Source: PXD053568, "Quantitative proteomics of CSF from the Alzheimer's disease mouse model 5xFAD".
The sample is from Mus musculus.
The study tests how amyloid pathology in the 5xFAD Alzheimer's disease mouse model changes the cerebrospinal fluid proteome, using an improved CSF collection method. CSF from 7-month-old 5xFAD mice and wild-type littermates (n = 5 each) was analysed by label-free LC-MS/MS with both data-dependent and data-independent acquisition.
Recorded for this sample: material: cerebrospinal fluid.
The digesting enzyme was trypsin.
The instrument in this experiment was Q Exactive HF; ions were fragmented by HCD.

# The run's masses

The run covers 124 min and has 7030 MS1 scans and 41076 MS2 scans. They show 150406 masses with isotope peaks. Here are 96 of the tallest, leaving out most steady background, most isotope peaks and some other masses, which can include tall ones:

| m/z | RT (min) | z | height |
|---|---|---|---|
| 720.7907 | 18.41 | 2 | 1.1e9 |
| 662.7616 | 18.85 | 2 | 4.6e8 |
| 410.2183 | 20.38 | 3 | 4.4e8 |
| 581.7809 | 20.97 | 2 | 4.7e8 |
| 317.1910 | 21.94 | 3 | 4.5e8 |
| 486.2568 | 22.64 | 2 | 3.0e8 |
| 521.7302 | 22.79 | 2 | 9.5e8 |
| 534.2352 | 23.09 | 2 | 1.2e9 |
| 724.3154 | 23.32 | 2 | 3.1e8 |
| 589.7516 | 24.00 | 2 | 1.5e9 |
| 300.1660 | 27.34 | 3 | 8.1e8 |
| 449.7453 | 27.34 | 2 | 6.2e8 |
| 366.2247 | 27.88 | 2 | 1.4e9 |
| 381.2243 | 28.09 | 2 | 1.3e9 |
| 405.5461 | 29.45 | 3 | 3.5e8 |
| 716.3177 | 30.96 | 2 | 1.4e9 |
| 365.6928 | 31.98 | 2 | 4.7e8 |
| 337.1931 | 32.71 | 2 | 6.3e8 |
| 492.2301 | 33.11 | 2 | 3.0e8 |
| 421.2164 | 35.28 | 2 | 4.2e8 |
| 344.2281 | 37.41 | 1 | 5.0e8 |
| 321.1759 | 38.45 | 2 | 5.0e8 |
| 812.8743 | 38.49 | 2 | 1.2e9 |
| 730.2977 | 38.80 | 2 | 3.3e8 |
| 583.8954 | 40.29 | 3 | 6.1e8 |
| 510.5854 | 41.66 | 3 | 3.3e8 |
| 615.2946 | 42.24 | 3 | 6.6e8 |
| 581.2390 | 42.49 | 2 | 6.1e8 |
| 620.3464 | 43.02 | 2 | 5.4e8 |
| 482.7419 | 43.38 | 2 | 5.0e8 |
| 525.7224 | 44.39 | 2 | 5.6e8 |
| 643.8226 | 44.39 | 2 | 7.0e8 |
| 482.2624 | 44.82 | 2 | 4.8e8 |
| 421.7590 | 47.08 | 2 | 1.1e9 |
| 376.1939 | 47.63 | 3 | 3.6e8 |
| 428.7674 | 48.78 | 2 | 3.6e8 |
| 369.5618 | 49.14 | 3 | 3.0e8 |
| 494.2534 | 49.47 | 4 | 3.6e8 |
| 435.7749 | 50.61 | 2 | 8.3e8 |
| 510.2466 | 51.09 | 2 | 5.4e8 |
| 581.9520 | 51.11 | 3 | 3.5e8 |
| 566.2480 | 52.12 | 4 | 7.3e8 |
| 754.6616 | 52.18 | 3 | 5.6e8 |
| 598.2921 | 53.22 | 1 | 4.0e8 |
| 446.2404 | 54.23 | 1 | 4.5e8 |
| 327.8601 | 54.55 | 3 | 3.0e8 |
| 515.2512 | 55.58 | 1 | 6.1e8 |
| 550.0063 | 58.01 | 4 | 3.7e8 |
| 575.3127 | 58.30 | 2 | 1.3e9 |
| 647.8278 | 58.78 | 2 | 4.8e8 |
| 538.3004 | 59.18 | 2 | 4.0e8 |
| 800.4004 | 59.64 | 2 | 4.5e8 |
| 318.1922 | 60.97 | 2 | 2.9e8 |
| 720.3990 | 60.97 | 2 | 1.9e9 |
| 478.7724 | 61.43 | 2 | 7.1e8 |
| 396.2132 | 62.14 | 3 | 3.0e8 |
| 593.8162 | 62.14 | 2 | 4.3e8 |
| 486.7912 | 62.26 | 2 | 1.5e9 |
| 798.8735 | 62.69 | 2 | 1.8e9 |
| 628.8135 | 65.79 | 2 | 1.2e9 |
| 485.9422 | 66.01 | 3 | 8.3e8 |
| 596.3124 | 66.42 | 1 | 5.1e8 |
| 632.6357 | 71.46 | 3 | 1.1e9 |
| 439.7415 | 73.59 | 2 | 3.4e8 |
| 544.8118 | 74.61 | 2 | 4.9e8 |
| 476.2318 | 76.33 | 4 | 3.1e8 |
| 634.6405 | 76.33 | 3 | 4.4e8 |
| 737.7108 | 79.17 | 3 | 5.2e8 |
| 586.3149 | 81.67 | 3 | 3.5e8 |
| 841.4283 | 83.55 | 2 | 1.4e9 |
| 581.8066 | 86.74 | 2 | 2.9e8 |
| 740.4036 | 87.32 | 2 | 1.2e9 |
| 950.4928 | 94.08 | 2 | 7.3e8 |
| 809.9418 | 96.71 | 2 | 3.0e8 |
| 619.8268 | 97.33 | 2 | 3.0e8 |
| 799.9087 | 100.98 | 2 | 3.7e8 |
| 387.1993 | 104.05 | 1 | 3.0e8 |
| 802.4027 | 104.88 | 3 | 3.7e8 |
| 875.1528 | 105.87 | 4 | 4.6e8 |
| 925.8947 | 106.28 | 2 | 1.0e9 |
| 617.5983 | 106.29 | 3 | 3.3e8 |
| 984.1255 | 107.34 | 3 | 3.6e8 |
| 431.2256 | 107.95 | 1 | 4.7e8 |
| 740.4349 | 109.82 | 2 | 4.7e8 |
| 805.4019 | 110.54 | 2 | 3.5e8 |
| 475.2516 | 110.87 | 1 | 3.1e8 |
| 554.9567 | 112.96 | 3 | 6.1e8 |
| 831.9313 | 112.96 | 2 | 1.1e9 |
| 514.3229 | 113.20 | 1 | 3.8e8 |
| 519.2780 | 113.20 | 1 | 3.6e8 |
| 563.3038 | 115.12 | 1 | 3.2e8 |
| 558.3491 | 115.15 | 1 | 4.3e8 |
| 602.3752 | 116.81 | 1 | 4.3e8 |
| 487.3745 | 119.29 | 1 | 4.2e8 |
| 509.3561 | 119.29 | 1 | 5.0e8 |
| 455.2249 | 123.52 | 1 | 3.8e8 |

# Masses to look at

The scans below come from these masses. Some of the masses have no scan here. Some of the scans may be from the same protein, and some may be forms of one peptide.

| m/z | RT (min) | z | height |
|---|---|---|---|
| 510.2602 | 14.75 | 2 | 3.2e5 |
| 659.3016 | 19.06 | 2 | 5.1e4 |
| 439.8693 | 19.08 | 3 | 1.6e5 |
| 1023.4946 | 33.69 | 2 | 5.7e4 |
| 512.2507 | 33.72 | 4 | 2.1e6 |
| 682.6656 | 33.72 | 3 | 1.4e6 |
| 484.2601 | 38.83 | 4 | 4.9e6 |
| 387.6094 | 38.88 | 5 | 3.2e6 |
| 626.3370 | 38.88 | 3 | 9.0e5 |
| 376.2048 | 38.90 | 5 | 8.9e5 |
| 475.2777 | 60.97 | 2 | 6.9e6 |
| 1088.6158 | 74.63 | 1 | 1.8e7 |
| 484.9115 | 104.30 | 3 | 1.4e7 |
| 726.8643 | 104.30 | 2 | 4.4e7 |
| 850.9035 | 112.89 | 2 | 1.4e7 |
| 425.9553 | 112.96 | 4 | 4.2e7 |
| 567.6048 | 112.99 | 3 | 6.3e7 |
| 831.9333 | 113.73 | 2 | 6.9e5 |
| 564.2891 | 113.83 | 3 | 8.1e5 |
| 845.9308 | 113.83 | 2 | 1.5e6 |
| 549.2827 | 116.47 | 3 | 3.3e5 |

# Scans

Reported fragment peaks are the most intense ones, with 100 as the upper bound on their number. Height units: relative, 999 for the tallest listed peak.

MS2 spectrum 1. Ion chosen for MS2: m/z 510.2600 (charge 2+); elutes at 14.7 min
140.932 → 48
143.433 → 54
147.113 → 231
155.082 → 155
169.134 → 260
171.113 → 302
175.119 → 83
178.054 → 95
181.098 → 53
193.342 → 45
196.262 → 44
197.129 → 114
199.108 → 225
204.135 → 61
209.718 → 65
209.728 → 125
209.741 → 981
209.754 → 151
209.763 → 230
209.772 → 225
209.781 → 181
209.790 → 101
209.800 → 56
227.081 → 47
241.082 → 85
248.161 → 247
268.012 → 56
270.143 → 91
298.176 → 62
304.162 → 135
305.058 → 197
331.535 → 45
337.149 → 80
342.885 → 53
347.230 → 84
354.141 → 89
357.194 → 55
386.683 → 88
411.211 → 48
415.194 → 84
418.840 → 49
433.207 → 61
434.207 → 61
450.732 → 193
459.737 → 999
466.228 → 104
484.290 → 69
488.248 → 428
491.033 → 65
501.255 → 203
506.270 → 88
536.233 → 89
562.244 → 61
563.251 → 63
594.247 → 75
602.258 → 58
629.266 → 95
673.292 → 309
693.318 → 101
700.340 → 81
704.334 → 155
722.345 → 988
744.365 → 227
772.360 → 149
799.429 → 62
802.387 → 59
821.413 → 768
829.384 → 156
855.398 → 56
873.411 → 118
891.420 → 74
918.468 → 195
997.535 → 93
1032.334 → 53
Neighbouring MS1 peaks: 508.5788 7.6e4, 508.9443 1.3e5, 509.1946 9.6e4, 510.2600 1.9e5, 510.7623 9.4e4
Top candidate: TPVSEHVTK and a sodium ion in place of a proton (+21.982 Da), position not fixed by the fragments (very likely, 90%)
From: Albumin (Alb, P07724)
Peak assignments:
| m/z | ion |
|---|---|
| 147.113 | y1 |
| 169.134 | int(PV-CO) |
| 171.113 | a2 |
| 181.098 | b2-H2O |
| 197.129 | int(PV) |
| 199.108 | b2 |
| 248.161 | y2 |
| 298.176 | b3 |
| 337.149 | b6^2+ |
| 347.230 | y3 |
| 386.683 | b7^2+ |
| 411.211 | y7^2+ |
| 450.732 | y8-H2O^2+ |
| 459.737 | y8^2+ |
| 484.290 | y4 |
| 501.255 | precursor-H2O^2+ |
| 536.233 | b5 |
| 673.292 | b6 |
| 704.334 | y6-H2O |
| 722.345 | y6 |
| 744.365 | a7 |
| 772.360 | b7 |
| 821.413 | y7 |
| 855.398 | b8-H2O |
| 873.411 | b8 |
| 918.468 | y8 |

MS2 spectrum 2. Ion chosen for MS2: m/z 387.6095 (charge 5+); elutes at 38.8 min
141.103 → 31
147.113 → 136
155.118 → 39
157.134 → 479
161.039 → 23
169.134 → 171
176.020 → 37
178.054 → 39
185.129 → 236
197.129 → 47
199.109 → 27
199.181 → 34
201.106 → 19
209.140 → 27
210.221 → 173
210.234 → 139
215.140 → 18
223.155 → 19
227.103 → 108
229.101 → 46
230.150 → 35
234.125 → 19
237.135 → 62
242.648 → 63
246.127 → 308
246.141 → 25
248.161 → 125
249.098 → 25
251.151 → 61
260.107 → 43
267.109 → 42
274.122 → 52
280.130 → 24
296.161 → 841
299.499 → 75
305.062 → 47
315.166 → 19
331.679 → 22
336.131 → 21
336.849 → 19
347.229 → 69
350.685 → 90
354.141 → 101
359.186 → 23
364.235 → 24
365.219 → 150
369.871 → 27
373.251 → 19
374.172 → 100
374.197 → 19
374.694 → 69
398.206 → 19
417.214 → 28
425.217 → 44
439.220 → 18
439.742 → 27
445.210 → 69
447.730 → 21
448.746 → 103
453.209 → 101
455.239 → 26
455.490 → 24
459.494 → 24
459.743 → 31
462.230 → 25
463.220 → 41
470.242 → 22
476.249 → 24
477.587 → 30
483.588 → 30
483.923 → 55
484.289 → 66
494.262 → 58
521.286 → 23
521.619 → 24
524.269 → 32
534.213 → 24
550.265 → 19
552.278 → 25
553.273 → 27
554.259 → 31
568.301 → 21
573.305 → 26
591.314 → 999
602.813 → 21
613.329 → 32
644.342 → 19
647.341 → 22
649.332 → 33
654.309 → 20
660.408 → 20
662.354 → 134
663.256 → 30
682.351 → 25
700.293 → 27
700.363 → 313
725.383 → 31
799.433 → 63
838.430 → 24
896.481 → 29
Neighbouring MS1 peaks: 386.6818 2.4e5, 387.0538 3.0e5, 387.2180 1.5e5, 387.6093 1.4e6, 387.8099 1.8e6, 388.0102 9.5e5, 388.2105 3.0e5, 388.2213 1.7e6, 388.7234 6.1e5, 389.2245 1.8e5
Top candidate: VC[Carbamidomethyl]LLHEK[Carbamidomethyl]TPVSEHVTK (long shot, 25%) or VC[Carbamidomethyl]LLH[Carbamidomethyl]EKTPVSEHVTK (long shot, 25%) or [Carbamidomethyl]-VC[Carbamidomethyl]LLHEKTPVSEHVTK (long shot, 10%) or VC[Carbamidomethyl]LLHE[Carbamidomethyl]KTPVSEHVTK (long shot, 5%) or something else (long shot, 35%)
The doubt is over which residue is modified.
From: Albumin (Alb, P07724), if the peptide is right
Peak assignments (first sequence):
| m/z | ion |
|---|---|
| 147.113 | y1 |
| 230.150 | y2-H2O |
| 234.125 | y6^3+ |
| 242.648 | y4^2+ |
| 248.161 | y2 |
| 260.107 | b2 |
| 299.499 | y8^3+ |
| 347.229 | y3 |
| 350.685 | y6^2+ |
| 439.742 | y8-H2O^2+ |
| 448.746 | y8^2+ |
| 483.588 | y12^3+ |
| 484.289 | y4 |
| 521.286 | y13^3+ |
| 521.619 | y13^3+ isotope |
| 568.301 | b9^2+ |
| 613.329 | y5 |
| 647.341 | y11-H2O^2+ |
| 682.351 | y6-H2O |
| 700.363 | y6 |
| 799.433 | y7 |
| 896.481 | y8 |

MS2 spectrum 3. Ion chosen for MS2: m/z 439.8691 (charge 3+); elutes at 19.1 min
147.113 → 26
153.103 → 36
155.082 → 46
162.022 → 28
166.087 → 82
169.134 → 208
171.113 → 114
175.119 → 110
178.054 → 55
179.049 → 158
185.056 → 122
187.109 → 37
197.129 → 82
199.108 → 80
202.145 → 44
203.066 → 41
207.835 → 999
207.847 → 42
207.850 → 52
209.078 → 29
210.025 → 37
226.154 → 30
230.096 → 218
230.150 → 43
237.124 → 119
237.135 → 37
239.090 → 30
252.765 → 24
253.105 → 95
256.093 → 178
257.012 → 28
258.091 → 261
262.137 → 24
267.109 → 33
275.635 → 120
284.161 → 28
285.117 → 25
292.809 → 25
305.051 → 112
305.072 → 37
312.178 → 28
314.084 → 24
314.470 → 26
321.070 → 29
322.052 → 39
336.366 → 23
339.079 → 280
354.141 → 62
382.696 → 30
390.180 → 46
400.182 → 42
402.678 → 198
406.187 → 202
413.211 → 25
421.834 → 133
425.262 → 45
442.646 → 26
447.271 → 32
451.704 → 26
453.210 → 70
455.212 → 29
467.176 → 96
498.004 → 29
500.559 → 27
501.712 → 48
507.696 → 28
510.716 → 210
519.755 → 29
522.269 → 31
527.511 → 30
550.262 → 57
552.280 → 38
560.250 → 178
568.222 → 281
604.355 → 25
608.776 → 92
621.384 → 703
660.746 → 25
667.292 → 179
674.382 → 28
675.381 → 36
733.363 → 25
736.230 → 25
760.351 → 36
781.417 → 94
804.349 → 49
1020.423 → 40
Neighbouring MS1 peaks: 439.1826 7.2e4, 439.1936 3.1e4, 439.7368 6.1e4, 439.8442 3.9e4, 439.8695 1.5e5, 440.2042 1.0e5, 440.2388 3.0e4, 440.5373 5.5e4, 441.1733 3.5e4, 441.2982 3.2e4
Relative to scan 1, the neutral mass is about 298.08 Da heavier. Shared peaks include scan 1's b2. Moved by the same mass, divided by the ion's charge: that scan's y6 to 1020.423 (y8 here), y7^2+ to 560.250 (y9^2+ here), y8^2+ to 608.776 (y10^2+ here).
Top candidate: TPVSEHVTKC[Carbamidomethyl]C[Carbamidomethyl] (near certain, 99%)
From: Albumin (Alb, P07724)
Peak assignments:
| m/z | ion |
|---|---|
| 171.113 | a2 |
| 179.049 | y1 |
| 199.108 | b2 |
| 284.161 | int(PVS) |
| 321.070 | y2-H2O |
| 339.079 | y2 |
| 354.141 | int(SEH) |
| 390.180 | int(TKC[Carbamidomethyl]) |
| 402.678 | y6^2+ |
| 406.187 | y10^3+ |
| 453.210 | int(VSEH) |
| 467.176 | y3 |
| 501.712 | y8-H2O^2+ |
| 510.716 | y8^2+ |
| 550.262 | int(PVSEH) |
| 560.250 | y9^2+ |
| 568.222 | y4 |
| 608.776 | y10^2+ |
| 667.292 | y5 |
| 804.349 | y6 |
| 1020.423 | y8 |

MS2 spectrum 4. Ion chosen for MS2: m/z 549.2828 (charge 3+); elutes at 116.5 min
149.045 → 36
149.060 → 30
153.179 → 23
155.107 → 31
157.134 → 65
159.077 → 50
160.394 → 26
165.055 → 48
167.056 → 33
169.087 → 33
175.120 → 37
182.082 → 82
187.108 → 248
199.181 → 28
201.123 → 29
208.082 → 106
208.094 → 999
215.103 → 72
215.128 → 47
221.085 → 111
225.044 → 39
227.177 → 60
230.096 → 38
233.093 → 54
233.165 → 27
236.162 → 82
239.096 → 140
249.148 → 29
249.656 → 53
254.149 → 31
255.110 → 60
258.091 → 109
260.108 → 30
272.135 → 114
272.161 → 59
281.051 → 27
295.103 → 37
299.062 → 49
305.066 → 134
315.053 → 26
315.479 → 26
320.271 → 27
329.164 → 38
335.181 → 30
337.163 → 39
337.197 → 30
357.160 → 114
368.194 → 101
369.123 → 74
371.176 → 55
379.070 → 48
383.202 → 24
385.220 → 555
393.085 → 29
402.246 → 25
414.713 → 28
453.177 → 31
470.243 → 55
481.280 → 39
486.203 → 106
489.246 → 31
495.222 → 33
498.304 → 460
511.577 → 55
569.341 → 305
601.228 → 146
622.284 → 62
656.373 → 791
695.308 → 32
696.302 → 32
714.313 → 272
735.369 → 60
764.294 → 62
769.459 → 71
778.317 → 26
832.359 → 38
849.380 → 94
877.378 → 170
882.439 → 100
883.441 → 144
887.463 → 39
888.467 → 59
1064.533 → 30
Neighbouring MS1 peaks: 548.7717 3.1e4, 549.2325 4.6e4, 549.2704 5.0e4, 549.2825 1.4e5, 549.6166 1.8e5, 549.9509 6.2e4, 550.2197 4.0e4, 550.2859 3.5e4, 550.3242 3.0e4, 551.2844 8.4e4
Top candidate: none found

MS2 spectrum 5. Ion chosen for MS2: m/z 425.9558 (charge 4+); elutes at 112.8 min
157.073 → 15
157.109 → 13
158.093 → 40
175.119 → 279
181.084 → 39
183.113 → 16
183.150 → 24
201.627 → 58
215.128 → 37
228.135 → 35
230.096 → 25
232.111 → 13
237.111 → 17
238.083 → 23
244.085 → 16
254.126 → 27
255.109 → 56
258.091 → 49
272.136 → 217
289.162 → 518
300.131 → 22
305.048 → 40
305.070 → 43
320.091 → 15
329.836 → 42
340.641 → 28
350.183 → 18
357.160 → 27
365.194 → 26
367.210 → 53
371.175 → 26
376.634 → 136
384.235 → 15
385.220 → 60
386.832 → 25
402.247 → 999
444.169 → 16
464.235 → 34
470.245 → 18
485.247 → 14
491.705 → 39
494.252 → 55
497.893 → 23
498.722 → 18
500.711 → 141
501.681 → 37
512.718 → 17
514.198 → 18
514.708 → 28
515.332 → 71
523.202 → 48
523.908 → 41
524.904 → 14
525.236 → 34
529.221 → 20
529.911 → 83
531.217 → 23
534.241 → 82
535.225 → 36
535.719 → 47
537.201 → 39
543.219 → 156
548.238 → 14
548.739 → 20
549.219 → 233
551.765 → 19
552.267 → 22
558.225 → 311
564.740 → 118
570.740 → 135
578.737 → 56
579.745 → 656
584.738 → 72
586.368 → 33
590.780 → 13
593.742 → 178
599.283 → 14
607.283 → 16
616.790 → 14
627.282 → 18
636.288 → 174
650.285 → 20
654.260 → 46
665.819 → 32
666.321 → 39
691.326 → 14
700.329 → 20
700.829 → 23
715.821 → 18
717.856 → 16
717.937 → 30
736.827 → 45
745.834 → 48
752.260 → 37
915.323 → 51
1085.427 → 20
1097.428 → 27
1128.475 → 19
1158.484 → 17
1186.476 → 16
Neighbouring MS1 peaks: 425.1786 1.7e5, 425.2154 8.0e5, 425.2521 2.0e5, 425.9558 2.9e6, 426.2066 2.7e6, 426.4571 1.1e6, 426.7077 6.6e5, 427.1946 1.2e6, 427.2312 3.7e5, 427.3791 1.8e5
Top candidate: LPC[Carbamidomethyl]VEDYLSAILNR with a calcium ion in place of two protons (+37.947 Da); the site is not settled (very likely, 90%)
From: Albumin (Alb, P07724)
Peak assignments:
| m/z | ion |
|---|---|
| 157.109 | y1-H2O |
| 158.093 | y1-NH3 |
| 175.119 | y1 |
| 183.150 | a2 |
| 201.627 | y3^2+ |
| 272.136 | y2-NH3 |
| 289.162 | y2 |
| 357.160 | int(PC[Carbamidomethyl]V) |
| 371.175 | b3 |
| 384.235 | y3-H2O |
| 385.220 | y3-NH3 |
| 402.247 | y3 |
| 470.245 | b4 |
| 515.332 | y4 |
| 551.765 | y9^2+ |
| 552.267 | y9^2+ isotope |
| 586.368 | y5 |
| 599.283 | b5 |
| 607.283 | y10-H2O^2+ |
| 665.819 | y11^2+ |
| 666.321 | y11^2+ isotope |
| 736.827 | y12-H2O^2+ |
| 745.834 | y12^2+ |
| 752.260 | b6 |
| 915.323 | b7 |
| 1097.428 | b9-H2O |
| 1158.484 | a10 |
| 1186.476 | b10 |

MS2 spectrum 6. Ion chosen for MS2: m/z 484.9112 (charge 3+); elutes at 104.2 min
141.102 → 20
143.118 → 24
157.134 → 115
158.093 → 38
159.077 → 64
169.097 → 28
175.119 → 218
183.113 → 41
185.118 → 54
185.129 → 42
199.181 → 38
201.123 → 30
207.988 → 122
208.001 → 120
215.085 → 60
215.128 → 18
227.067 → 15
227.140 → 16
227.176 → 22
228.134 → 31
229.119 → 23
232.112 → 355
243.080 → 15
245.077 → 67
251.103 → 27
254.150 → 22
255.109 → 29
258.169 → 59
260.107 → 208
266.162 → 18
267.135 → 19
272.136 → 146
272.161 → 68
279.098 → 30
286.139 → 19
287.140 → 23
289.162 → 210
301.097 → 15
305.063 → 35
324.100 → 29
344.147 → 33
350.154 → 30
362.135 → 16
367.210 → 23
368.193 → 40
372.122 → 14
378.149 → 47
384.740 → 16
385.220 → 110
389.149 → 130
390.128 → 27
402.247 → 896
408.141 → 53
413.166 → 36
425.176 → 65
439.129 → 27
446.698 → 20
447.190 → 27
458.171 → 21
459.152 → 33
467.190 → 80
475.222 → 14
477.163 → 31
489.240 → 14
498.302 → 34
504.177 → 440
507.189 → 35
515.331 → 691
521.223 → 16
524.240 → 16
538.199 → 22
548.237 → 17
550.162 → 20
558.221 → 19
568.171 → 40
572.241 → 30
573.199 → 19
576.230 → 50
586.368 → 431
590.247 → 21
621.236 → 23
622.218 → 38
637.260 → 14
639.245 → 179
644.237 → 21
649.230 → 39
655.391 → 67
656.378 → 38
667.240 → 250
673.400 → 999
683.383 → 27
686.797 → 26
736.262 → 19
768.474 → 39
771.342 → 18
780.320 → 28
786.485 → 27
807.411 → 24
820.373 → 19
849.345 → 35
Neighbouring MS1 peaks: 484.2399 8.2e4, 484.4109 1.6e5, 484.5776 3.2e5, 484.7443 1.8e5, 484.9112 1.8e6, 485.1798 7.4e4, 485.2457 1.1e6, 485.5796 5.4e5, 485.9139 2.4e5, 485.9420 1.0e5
Against scan 5, this peptide measures about 248.08 Da lighter. Shared peaks include that scan's y1, y2, y3, y4 and y5. Moved by the same mass: scan 5's b6 to 504.177 (b4 here), b7 to 667.240 (b5 here).
Top candidate: C[Carbamidomethyl]VEDYLSAILNR (near certain, 99%)
From: Albumin (Alb, P07724)
Peak assignments:
| m/z | ion |
|---|---|
| 157.134 | int(AI-CO) |
| 158.093 | y1-NH3 |
| 159.077 | int(SA) |
| 175.119 | y1 |
| 183.113 | int(LS-H2O) |
| 185.129 | int(AI) |
| 199.181 | int(IL-CO) |
| 201.123 | int(LS) |
| 227.067 | int(ED-H2O) |
| 227.176 | int(IL) |
| 228.134 | int(LN) |
| 229.119 | int(VE) |
| 232.112 | a2 |
| 245.077 | int(ED) |
| 251.103 | int(DY-CO) |
| 254.150 | int(LSA-H2O) |
| 258.169 | y4^2+ |
| 260.107 | b2 |
| 272.136 | y2-NH3 |
| 272.161 | int(LSA) |
| 279.098 | int(DY) |
| 289.162 | y2 |
| 344.147 | int(VED) |
| 384.740 | y7-H2O^2+ |
| 385.220 | y3-NH3 |
| 389.149 | b3 |
| 390.128 | int(EDY-H2O) |
| 402.247 | y3 |
| 408.141 | int(EDY) |
| 498.302 | y4-NH3 |
| 504.177 | b4 |
| 515.331 | y4 |
| 521.223 | int(EDYL) |
| 586.368 | y5 |
| 639.245 | a5 |
| 649.230 | b5-H2O |
| 655.391 | y6-H2O |
| 656.378 | y6-NH3 |
| 667.240 | b5 |
| 673.400 | y6 |
| 768.474 | y7-H2O |
| 780.320 | b6 |
| 786.485 | y7 |
| 849.345 | b7-H2O |

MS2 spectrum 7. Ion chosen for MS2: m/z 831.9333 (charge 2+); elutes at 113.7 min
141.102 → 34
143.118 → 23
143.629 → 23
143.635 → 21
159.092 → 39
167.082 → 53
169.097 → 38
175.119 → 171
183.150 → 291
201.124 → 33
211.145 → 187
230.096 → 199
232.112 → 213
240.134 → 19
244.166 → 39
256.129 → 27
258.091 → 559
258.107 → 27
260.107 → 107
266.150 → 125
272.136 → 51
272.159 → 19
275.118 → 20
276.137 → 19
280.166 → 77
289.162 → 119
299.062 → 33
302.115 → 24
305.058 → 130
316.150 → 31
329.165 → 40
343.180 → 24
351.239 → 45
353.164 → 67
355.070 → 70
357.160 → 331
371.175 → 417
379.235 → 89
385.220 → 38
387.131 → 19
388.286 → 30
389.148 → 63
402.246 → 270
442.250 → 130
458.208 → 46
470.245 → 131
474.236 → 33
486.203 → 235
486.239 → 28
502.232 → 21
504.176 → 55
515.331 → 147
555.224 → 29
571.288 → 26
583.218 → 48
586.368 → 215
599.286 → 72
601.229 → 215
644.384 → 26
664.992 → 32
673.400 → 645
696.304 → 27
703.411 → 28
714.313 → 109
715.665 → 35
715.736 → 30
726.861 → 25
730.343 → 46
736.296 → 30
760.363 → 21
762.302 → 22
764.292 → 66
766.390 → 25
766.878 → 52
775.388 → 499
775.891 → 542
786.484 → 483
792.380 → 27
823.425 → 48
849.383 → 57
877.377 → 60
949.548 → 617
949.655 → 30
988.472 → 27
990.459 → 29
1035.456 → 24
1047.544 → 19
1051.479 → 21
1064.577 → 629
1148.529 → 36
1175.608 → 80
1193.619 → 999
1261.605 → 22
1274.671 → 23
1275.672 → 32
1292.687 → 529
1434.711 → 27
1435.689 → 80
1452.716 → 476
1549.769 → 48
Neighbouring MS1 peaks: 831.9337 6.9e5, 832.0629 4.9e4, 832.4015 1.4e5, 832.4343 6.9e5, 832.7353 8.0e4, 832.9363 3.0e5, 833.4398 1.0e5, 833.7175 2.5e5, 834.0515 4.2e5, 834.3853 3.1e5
Compared with scan 5, the neutral mass is about 37.94 Da lighter. Recurring here: scan 5's b3, b4, b5, y1, y2, y3, y4 and y5. Shifted by that mass, divided by the ion's charge: that scan's b6 to 714.313, b7 to 877.377, b10 to 1148.529, y12^2+ to 726.861.
Top candidate: LPC[Carbamidomethyl]VEDYLSAILNR (near certain, 99%)
From: Albumin (Alb, P07724)
Peak assignments:
| m/z | ion |
|---|---|
| 175.119 | y1 |
| 183.150 | a2 |
| 201.124 | int(LS) |
| 211.145 | b2 |
| 230.096 | int(PC[Carbamidomethyl]-CO) |
| 232.112 | int(C[Carbamidomethyl]V-CO) |
| 258.091 | int(PC[Carbamidomethyl]) |
| 260.107 | int(C[Carbamidomethyl]V) |
| 272.136 | y2-NH3 |
| 272.159 | int(LSA) |
| 289.162 | y2 |
| 343.180 | a3 |
| 353.164 | b3-H2O |
| 357.160 | int(PC[Carbamidomethyl]V) |
| 371.175 | b3 |
| 385.220 | y3-NH3 |
| 389.148 | int(C[Carbamidomethyl]VE) |
| 402.246 | y3 |
| 442.250 | a4 |
| 470.245 | b4 |
| 486.203 | int(PC[Carbamidomethyl]VE) |
| 504.176 | int(C[Carbamidomethyl]VED) |
| 515.331 | y4 |
| 571.288 | a5 |
| 586.368 | y5 |
| 599.286 | b5 |
| 601.229 | int(PC[Carbamidomethyl]VED) |
| 673.400 | y6 |
| 696.304 | b6-H2O |
| 714.313 | b6 |
| 726.861 | y12^2+ |
| 764.292 | int(PC[Carbamidomethyl]VEDY) |
| 766.390 | y13-H2O^2+ |
| 766.878 | y13-NH3^2+ |
| 775.388 | y13^2+ |
| 775.891 | y13^2+ isotope |
| 786.484 | y7 |
| 823.425 | precursor-NH3^2+ |
| 849.383 | a7 |
| 877.377 | b7 |
| 949.548 | y8 |
| 990.459 | b8 |
| 1047.544 | y9-NH3 |
| 1064.577 | y9 |
| 1148.529 | b10 |
| 1175.608 | y10-H2O |
| 1193.619 | y10 |
| 1261.605 | b11 |
| 1274.671 | y11-H2O |
| 1275.672 | y11-H2O isotope |
| 1292.687 | y11 |
| 1434.711 | y12-H2O |
| 1435.689 | y12-NH3 |
| 1452.716 | y12 |
| 1549.769 | y13 |

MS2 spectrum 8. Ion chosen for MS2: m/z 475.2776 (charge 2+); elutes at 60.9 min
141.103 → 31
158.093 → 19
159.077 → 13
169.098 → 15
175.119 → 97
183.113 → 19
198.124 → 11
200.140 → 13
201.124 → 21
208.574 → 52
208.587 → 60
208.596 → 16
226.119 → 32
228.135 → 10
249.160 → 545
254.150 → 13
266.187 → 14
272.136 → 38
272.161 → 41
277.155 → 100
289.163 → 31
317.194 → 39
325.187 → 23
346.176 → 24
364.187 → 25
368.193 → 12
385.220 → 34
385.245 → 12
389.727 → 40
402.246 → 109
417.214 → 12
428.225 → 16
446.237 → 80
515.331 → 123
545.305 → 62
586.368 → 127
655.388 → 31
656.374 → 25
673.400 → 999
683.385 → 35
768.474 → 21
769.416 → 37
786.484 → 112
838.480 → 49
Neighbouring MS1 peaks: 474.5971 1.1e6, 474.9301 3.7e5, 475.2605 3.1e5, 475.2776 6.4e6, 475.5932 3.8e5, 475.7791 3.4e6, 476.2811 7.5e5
Against scan 6, this peptide measures about 503.17 Da lighter. Recurring here: scan 6's y1, y2, y3, y4, y5, y6 and y7. Moved by the same mass: that scan's b6 to 277.155 (b2 here).
Top candidate: YLSAILNR (near certain, 99%)
From: Albumin (Alb, P07724)
Peak assignments:
| m/z | ion |
|---|---|
| 158.093 | y1-NH3 |
| 159.077 | int(SA) |
| 175.119 | y1 |
| 183.113 | int(LS-H2O) |
| 200.140 | int(LN-CO) |
| 201.124 | int(LS) |
| 228.135 | int(LN) |
| 249.160 | a2 |
| 254.150 | int(LSA-H2O) |
| 272.136 | y2-NH3 |
| 272.161 | int(LSA) |
| 277.155 | b2 |
| 289.163 | y2 |
| 346.176 | b3-H2O |
| 364.187 | b3 |
| 385.220 | y3-NH3 |
| 385.245 | int(LSAI) |
| 402.246 | y3 |
| 417.214 | b4-H2O |
| 515.331 | y4 |
| 586.368 | y5 |
| 655.388 | y6-H2O |
| 656.374 | y6-NH3 |
| 673.400 | y6 |
| 768.474 | y7-H2O |
| 786.484 | y7 |

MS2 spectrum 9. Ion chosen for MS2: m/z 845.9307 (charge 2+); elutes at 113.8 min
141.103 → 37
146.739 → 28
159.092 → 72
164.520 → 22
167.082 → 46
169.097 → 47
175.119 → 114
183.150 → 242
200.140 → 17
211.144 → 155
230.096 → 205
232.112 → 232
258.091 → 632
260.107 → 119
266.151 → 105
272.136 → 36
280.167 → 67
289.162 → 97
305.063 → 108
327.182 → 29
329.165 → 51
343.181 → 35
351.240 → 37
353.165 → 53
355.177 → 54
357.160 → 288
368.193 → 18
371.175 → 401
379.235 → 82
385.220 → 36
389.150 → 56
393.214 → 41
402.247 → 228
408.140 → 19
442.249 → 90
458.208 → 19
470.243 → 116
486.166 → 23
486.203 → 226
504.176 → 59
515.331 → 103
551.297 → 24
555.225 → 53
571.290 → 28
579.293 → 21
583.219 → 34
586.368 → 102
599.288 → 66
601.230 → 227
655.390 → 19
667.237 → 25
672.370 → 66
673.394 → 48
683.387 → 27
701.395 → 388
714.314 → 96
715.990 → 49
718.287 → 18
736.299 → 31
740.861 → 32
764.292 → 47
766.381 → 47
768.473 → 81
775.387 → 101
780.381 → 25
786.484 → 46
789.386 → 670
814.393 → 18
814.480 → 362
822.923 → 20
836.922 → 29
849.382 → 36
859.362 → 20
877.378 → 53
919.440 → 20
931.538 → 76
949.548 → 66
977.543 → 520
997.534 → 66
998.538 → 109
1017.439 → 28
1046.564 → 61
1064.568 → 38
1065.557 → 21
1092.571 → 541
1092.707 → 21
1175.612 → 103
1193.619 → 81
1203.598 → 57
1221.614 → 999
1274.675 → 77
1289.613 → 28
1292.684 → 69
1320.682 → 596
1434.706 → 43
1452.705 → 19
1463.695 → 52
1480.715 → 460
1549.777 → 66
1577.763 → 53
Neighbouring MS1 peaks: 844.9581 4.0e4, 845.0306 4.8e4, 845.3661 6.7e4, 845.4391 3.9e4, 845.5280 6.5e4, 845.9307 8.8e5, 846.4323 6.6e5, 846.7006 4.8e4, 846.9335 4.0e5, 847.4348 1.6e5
Against scan 7, the neutral mass is about 27.99 Da heavier. The peaks in common include scan 7's b5, b6, b7, y1, y2, y3, y4 and y5. Shifted by that mass: that scan's b11 to 1289.613, y6 to 701.395, y7 to 814.480, y8 to 977.543, y9 to 1092.571.
Top candidate: LPC[Carbamidomethyl]VEDYLS[Formyl]AILNR (very likely, 90%)
From: Albumin (Alb, P07724)
Peak assignments:
| m/z | ion |
|---|---|
| 175.119 | y1 |
| 183.150 | a2 |
| 211.144 | b2 |
| 230.096 | int(PC[Carbamidomethyl]-CO) |
| 232.112 | int(C[Carbamidomethyl]V-CO) |
| 258.091 | int(PC[Carbamidomethyl]) |
| 260.107 | int(C[Carbamidomethyl]V) |
| 272.136 | y2-NH3 |
| 289.162 | y2 |
| 343.181 | a3 |
| 353.165 | b3-H2O |
| 357.160 | int(PC[Carbamidomethyl]V) |
| 371.175 | b3 |
| 385.220 | y3-NH3 |
| 389.150 | int(C[Carbamidomethyl]VE) |
| 402.247 | y3 |
| 408.140 | int(EDY) |
| 442.249 | a4 |
| 470.243 | b4 |
| 486.203 | int(PC[Carbamidomethyl]VE) |
| 504.176 | int(C[Carbamidomethyl]VED) |
| 515.331 | y4 |
| 571.290 | a5 |
| 586.368 | y5 |
| 599.288 | b5 |
| 601.230 | int(PC[Carbamidomethyl]VED) |
| 683.387 | y6-H2O |
| 701.395 | y6 |
| 714.314 | b6 |
| 740.861 | y12^2+ |
| 764.292 | int(PC[Carbamidomethyl]VEDY) |
| 780.381 | y13-H2O^2+ |
| 789.386 | y13^2+ |
| 814.480 | y7 |
| 836.922 | precursor-H2O^2+ |
| 849.382 | a7 |
| 859.362 | b7-H2O |
| 877.378 | b7 |
| 977.543 | y8 |
| 1092.571 | y9 |
| 1203.598 | y10-H2O |
| 1221.614 | y10 |
| 1289.613 | b11 |
| 1320.682 | y11 |
| 1463.695 | y12-NH3 |
| 1480.715 | y12 |
| 1577.763 | y13 |

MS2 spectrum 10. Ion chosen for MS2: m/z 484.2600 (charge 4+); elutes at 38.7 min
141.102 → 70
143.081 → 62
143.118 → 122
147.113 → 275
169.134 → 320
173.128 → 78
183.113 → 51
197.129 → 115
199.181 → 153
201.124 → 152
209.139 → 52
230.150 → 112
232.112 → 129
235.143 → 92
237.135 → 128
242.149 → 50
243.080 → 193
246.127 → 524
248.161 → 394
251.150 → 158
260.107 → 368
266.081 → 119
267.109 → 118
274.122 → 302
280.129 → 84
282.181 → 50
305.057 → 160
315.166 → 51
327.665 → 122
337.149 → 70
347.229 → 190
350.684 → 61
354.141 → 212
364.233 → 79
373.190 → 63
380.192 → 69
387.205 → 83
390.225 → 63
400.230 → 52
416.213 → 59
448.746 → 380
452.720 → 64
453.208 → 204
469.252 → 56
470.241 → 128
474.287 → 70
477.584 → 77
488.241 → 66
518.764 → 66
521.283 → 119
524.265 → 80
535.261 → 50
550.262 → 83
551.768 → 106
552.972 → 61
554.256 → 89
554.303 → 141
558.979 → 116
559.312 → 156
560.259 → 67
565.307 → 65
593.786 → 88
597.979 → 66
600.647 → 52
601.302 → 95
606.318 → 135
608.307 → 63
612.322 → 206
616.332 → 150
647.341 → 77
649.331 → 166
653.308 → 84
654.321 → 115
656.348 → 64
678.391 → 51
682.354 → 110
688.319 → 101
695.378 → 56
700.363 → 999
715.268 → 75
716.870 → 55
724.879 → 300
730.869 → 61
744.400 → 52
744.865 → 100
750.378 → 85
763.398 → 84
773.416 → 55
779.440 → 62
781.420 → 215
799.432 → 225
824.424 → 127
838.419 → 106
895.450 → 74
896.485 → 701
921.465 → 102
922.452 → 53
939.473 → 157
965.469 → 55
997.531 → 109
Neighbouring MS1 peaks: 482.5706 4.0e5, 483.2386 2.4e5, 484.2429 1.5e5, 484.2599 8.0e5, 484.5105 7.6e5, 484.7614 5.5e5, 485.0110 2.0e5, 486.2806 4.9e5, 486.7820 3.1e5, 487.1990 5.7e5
Against scan 1, the neutral mass is about 914.51 Da heavier. The peaks in common include scan 1's y1, y2 and y3.
Top candidate: VC[Carbamidomethyl]LLHEK[Carbamidomethyl]TPVSEHVTK (toss-up, 55%) or VC[Carbamidomethyl]LLHE[Carbamidomethyl]KTPVSEHVTK (long shot, 10%) or VC[Carbamidomethyl]LLH[Carbamidomethyl]EKTPVSEHVTK (long shot, 10%) or something else (long shot, 25%)
The doubt is over which residue is modified.
From: Albumin (Alb, P07724), if the peptide is right
Peak assignments (first sequence):
| m/z | ion |
|---|---|
| 147.113 | y1 |
| 230.150 | y2-H2O |
| 232.112 | a2 |
| 248.161 | y2 |
| 260.107 | b2 |
| 347.229 | y3 |
| 350.684 | y6^2+ |
| 354.141 | int(SEH) |
| 364.233 | int(LLH) |
| 373.190 | b3 |
| 380.192 | int(LHE) |
| 387.205 | int(C[Carbamidomethyl]LL) |
| 416.213 | int(EK[Carbamidomethyl]T) |
| 448.746 | y8^2+ |
| 453.208 | int(VSEH) |
| 469.252 | b7^2+ |
| 521.283 | y13^3+ |
| 524.265 | int(C[Carbamidomethyl]LLH) |
| 550.262 | int(PVSEH) |
| 558.979 | y14^3+ |
| 559.312 | y14^3+ isotope |
| 565.307 | int(LHEK[Carbamidomethyl]) |
| 612.322 | y15^3+ |
| 647.341 | y11-H2O^2+ |
| 649.331 | int(PVSEHV) |
| 656.348 | y11^2+ |
| 682.354 | y6-H2O |
| 700.363 | y6 |
| 716.870 | b12-H2O^2+ |
| 724.879 | y12^2+ |
| 781.420 | y13^2+ |
| 799.432 | y7 |
| 896.485 | y8 |
| 997.531 | y9 |

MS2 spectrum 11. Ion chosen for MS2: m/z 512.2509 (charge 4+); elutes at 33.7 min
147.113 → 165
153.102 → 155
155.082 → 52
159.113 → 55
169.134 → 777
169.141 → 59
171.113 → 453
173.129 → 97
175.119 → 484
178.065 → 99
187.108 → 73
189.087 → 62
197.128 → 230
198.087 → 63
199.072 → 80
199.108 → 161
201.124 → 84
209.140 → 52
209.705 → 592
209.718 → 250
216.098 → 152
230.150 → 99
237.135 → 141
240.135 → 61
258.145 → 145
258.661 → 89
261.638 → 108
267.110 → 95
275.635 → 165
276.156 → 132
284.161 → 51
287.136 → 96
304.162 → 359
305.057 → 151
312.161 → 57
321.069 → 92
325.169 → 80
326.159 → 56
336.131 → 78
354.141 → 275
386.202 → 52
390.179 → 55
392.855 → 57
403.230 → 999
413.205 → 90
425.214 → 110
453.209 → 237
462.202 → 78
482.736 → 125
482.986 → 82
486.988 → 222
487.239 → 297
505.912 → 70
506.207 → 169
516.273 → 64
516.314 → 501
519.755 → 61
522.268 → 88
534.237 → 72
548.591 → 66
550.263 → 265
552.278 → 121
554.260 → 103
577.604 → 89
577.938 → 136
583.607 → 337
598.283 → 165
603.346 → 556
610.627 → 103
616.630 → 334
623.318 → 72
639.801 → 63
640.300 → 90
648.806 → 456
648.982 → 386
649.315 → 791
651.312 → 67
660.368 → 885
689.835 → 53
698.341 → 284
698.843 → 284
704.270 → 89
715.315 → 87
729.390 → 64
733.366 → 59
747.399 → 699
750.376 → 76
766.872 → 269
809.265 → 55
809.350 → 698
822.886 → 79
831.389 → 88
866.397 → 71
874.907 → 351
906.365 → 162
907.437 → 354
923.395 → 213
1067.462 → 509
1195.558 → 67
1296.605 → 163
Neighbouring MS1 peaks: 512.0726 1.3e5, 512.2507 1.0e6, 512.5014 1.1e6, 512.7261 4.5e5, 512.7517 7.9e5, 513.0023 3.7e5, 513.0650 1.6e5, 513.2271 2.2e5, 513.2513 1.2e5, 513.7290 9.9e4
Compared with scan 3, this peptide measures about 728.39 Da heavier. Shared peaks include that scan's b2. Shifted by that mass, divided by the ion's charge: that scan's y1 to 907.437 (y8 here), y2 to 1067.462 (y9 here), y3 to 1195.558 (y10 here), y4 to 1296.605 (y11 here), y6^2+ to 766.872 (y13^2+ here).
Top candidate: TPVSEHVTKC[Carbamidomethyl]C[Carbamidomethyl]SGSLVER (near certain, 99%)
From: Albumin (Alb, P07724)
Peak assignments:
| m/z | ion |
|---|---|
| 159.113 | int(VS-CO) |
| 169.134 | int(PV-CO) |
| 171.113 | a2 |
| 173.129 | int(VT-CO) |
| 175.119 | y1 |
| 187.108 | int(VS) |
| 197.128 | int(PV) |
| 199.108 | b2 |
| 201.124 | int(VT) |
| 209.140 | int(HV-CO) |
| 230.150 | int(TK) |
| 237.135 | int(HV) |
| 240.135 | int(GSL-H2O) |
| 258.145 | int(GSL) |
| 258.661 | y4^2+ |
| 267.110 | int(EH) |
| 284.161 | int(PVS) |
| 287.136 | y2-NH3 |
| 304.162 | y2 |
| 321.069 | int(C[Carbamidomethyl]C[Carbamidomethyl]) |
| 326.159 | b6^2+ |
| 336.131 | int(SEH-H2O) |
| 354.141 | int(SEH) |
| 386.202 | y3-NH3 |
| 390.179 | int(TKC[Carbamidomethyl]) |
| 403.230 | y3 |
| 413.205 | int(PVSE) |
| 453.209 | int(VSEH) |
| 486.988 | y17^4+ |
| 487.239 | y17^4+ isotope |
| 516.314 | y4 |
| 534.237 | y9^2+ |
| 548.591 | b15^3+ |
| 550.263 | int(PVSEH) |
| 583.607 | y15^3+ |
| 598.283 | y10^2+ |
| 603.346 | y5 |
| 616.630 | y16^3+ |
| 623.318 | a6 |
| 639.801 | y11-H2O^2+ |
| 640.300 | y11-H2O^2+ isotope |
| 648.806 | y11^2+ |
| 648.982 | y17^3+ |
| 649.315 | y17^3+ isotope |
| 651.312 | b6 |
| 660.368 | y6 |
| 698.341 | y12^2+ |
| 698.843 | y12^2+ isotope |
| 729.390 | y7-H2O |
| 747.399 | y7 |
| 750.376 | b7 |
| 766.872 | y13^2+ |
| 822.886 | y14-NH3^2+ |
| 831.389 | y14^2+ |
| 866.397 | y15-NH3^2+ |
| 874.907 | y15^2+ |
| 907.437 | y8 |
| 1067.462 | y9 |
| 1195.558 | y10 |
| 1296.605 | y11 |

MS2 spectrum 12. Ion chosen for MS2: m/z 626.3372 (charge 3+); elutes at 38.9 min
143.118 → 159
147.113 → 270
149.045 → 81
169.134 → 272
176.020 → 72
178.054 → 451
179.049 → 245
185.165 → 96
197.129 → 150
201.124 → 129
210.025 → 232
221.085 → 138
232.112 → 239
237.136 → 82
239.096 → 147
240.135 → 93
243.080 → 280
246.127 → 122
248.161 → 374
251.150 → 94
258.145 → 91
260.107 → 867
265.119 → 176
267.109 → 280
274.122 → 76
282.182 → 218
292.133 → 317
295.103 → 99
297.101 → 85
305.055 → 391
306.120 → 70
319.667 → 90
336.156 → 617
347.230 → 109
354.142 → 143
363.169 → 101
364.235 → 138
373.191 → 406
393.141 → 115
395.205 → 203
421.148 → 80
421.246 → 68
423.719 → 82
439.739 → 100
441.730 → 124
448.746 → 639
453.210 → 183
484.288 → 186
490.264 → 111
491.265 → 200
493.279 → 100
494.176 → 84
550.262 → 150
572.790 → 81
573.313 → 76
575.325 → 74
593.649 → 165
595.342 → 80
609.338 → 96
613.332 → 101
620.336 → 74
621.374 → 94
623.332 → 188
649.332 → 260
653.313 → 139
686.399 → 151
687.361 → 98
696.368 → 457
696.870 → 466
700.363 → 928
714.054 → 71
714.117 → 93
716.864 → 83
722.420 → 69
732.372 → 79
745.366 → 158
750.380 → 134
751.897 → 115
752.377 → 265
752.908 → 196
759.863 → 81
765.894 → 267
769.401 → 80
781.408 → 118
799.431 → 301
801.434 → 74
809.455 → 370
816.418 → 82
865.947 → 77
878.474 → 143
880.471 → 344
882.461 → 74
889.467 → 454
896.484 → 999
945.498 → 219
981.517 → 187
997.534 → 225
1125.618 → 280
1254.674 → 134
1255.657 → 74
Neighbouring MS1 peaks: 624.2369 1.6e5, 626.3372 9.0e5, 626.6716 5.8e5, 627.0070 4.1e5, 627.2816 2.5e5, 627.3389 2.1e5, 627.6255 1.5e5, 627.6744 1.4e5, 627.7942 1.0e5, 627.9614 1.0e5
Against scan 1, this peptide measures about 857.48 Da heavier. Recurring here: that scan's y1, y2, y3 and y4. Shifted by that mass, divided by the ion's charge: scan 1's b6^2+ to 765.894 (b13^2+ here).
Top candidate: VC[Carbamidomethyl]LLHEKTPVSEHVTK (near certain, 99%)
From: Albumin (Alb, P07724)
Peak assignments:
| m/z | ion |
|---|---|
| 147.113 | y1 |
| 169.134 | int(PV-CO) |
| 197.129 | int(PV) |
| 201.124 | int(VT) |
| 232.112 | a2 |
| 237.136 | int(HV) |
| 240.135 | int(EK-H2O) |
| 246.127 | int(C[Carbamidomethyl]L-CO) |
| 248.161 | y2 |
| 251.150 | int(LH) |
| 258.145 | int(EK) |
| 260.107 | b2 |
| 267.109 | int(HE) |
| 274.122 | int(C[Carbamidomethyl]L) |
| 347.230 | y3 |
| 354.142 | int(SEH) |
| 364.235 | int(LLH) |
| 373.191 | b3 |
| 395.205 | int(HEK) |
| 439.739 | y8-H2O^2+ |
| 448.746 | y8^2+ |
| 453.210 | int(VSEH) |
| 484.288 | y4 |
| 490.264 | y9-H2O^2+ |
| 491.265 | b8^2+ |
| 493.279 | int(LLHE) |
| 550.262 | int(PVSEH) |
| 595.342 | a5 |
| 613.332 | y5 |
| 620.336 | precursor-H2O^3+ |
| 623.332 | b5 |
| 649.332 | int(PVSEHV) |
| 687.361 | y12-H2O^2+ |
| 696.368 | y12^2+ |
| 696.870 | y12^2+ isotope |
| 700.363 | y6 |
| 752.377 | b6 |
| 752.908 | y13^2+ |
| 765.894 | b13^2+ |
| 799.431 | y7 |
| 809.455 | y14^2+ |
| 865.947 | b15^2+ |
| 878.474 | y8-H2O |
| 880.471 | b7 |
| 889.467 | y15^2+ |
| 896.484 | y8 |
| 981.517 | b8 |
| 997.534 | y9 |
| 1125.618 | y10 |
| 1254.674 | y11 |

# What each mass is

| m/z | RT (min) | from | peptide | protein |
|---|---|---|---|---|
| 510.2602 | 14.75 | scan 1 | TPVSEHVTK and a sodium ion in place of a proton (+21.982 Da), position not fixed by the fragments | Alb |
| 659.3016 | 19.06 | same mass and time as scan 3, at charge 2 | TPVSEHVTKC[Carbamidomethyl]C[Carbamidomethyl] | Alb |
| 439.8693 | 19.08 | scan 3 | TPVSEHVTKC[Carbamidomethyl]C[Carbamidomethyl] | Alb |
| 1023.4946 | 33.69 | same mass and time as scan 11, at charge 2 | TPVSEHVTKC[Carbamidomethyl]C[Carbamidomethyl]SGSLVER | Alb |
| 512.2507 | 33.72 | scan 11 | TPVSEHVTKC[Carbamidomethyl]C[Carbamidomethyl]SGSLVER | Alb |
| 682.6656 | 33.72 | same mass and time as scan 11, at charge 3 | TPVSEHVTKC[Carbamidomethyl]C[Carbamidomethyl]SGSLVER | Alb |
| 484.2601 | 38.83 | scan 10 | VC[Carbamidomethyl]LLHEK[Carbamidomethyl]TPVSEHVTK (uncertain) | Alb, if the peptide is right |
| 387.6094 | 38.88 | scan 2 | VC[Carbamidomethyl]LLHEK[Carbamidomethyl]TPVSEHVTK (only a guess) | Alb, if the peptide is right |
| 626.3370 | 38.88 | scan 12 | VC[Carbamidomethyl]LLHEKTPVSEHVTK | Alb |
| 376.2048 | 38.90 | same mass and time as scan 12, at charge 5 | VC[Carbamidomethyl]LLHEKTPVSEHVTK | Alb |
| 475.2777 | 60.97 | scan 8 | YLSAILNR | Alb |
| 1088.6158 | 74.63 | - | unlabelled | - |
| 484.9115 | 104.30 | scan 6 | C[Carbamidomethyl]VEDYLSAILNR | Alb |
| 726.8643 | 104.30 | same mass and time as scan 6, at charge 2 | C[Carbamidomethyl]VEDYLSAILNR | Alb |
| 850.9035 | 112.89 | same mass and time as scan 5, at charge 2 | LPC[Carbamidomethyl]VEDYLSAILNR + a calcium ion in place of two protons (+37.947 Da) (site open) | Alb |
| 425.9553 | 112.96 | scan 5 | LPC[Carbamidomethyl]VEDYLSAILNR with a calcium ion in place of two protons (+37.947 Da); the site is not settled | Alb |
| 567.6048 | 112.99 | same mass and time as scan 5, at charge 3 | LPC[Carbamidomethyl]VEDYLSAILNR plus a calcium ion in place of two protons (+37.947 Da), site not determined | Alb |
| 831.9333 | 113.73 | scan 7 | LPC[Carbamidomethyl]VEDYLSAILNR | Alb |
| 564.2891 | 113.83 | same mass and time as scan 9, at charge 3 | LPC[Carbamidomethyl]VEDYLS[Formyl]AILNR | Alb |
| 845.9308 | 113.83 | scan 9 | LPC[Carbamidomethyl]VEDYLS[Formyl]AILNR | Alb |
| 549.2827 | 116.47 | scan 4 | unlabelled | - |

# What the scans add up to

- Scans 1, 3, 5, 6, 7, 8, 9, 11 and 12: 7 peptides of Albumin (Alb, P07724). These scans cover residues 470-508 of its 608 residues. Scans 2 and 10 may belong here too.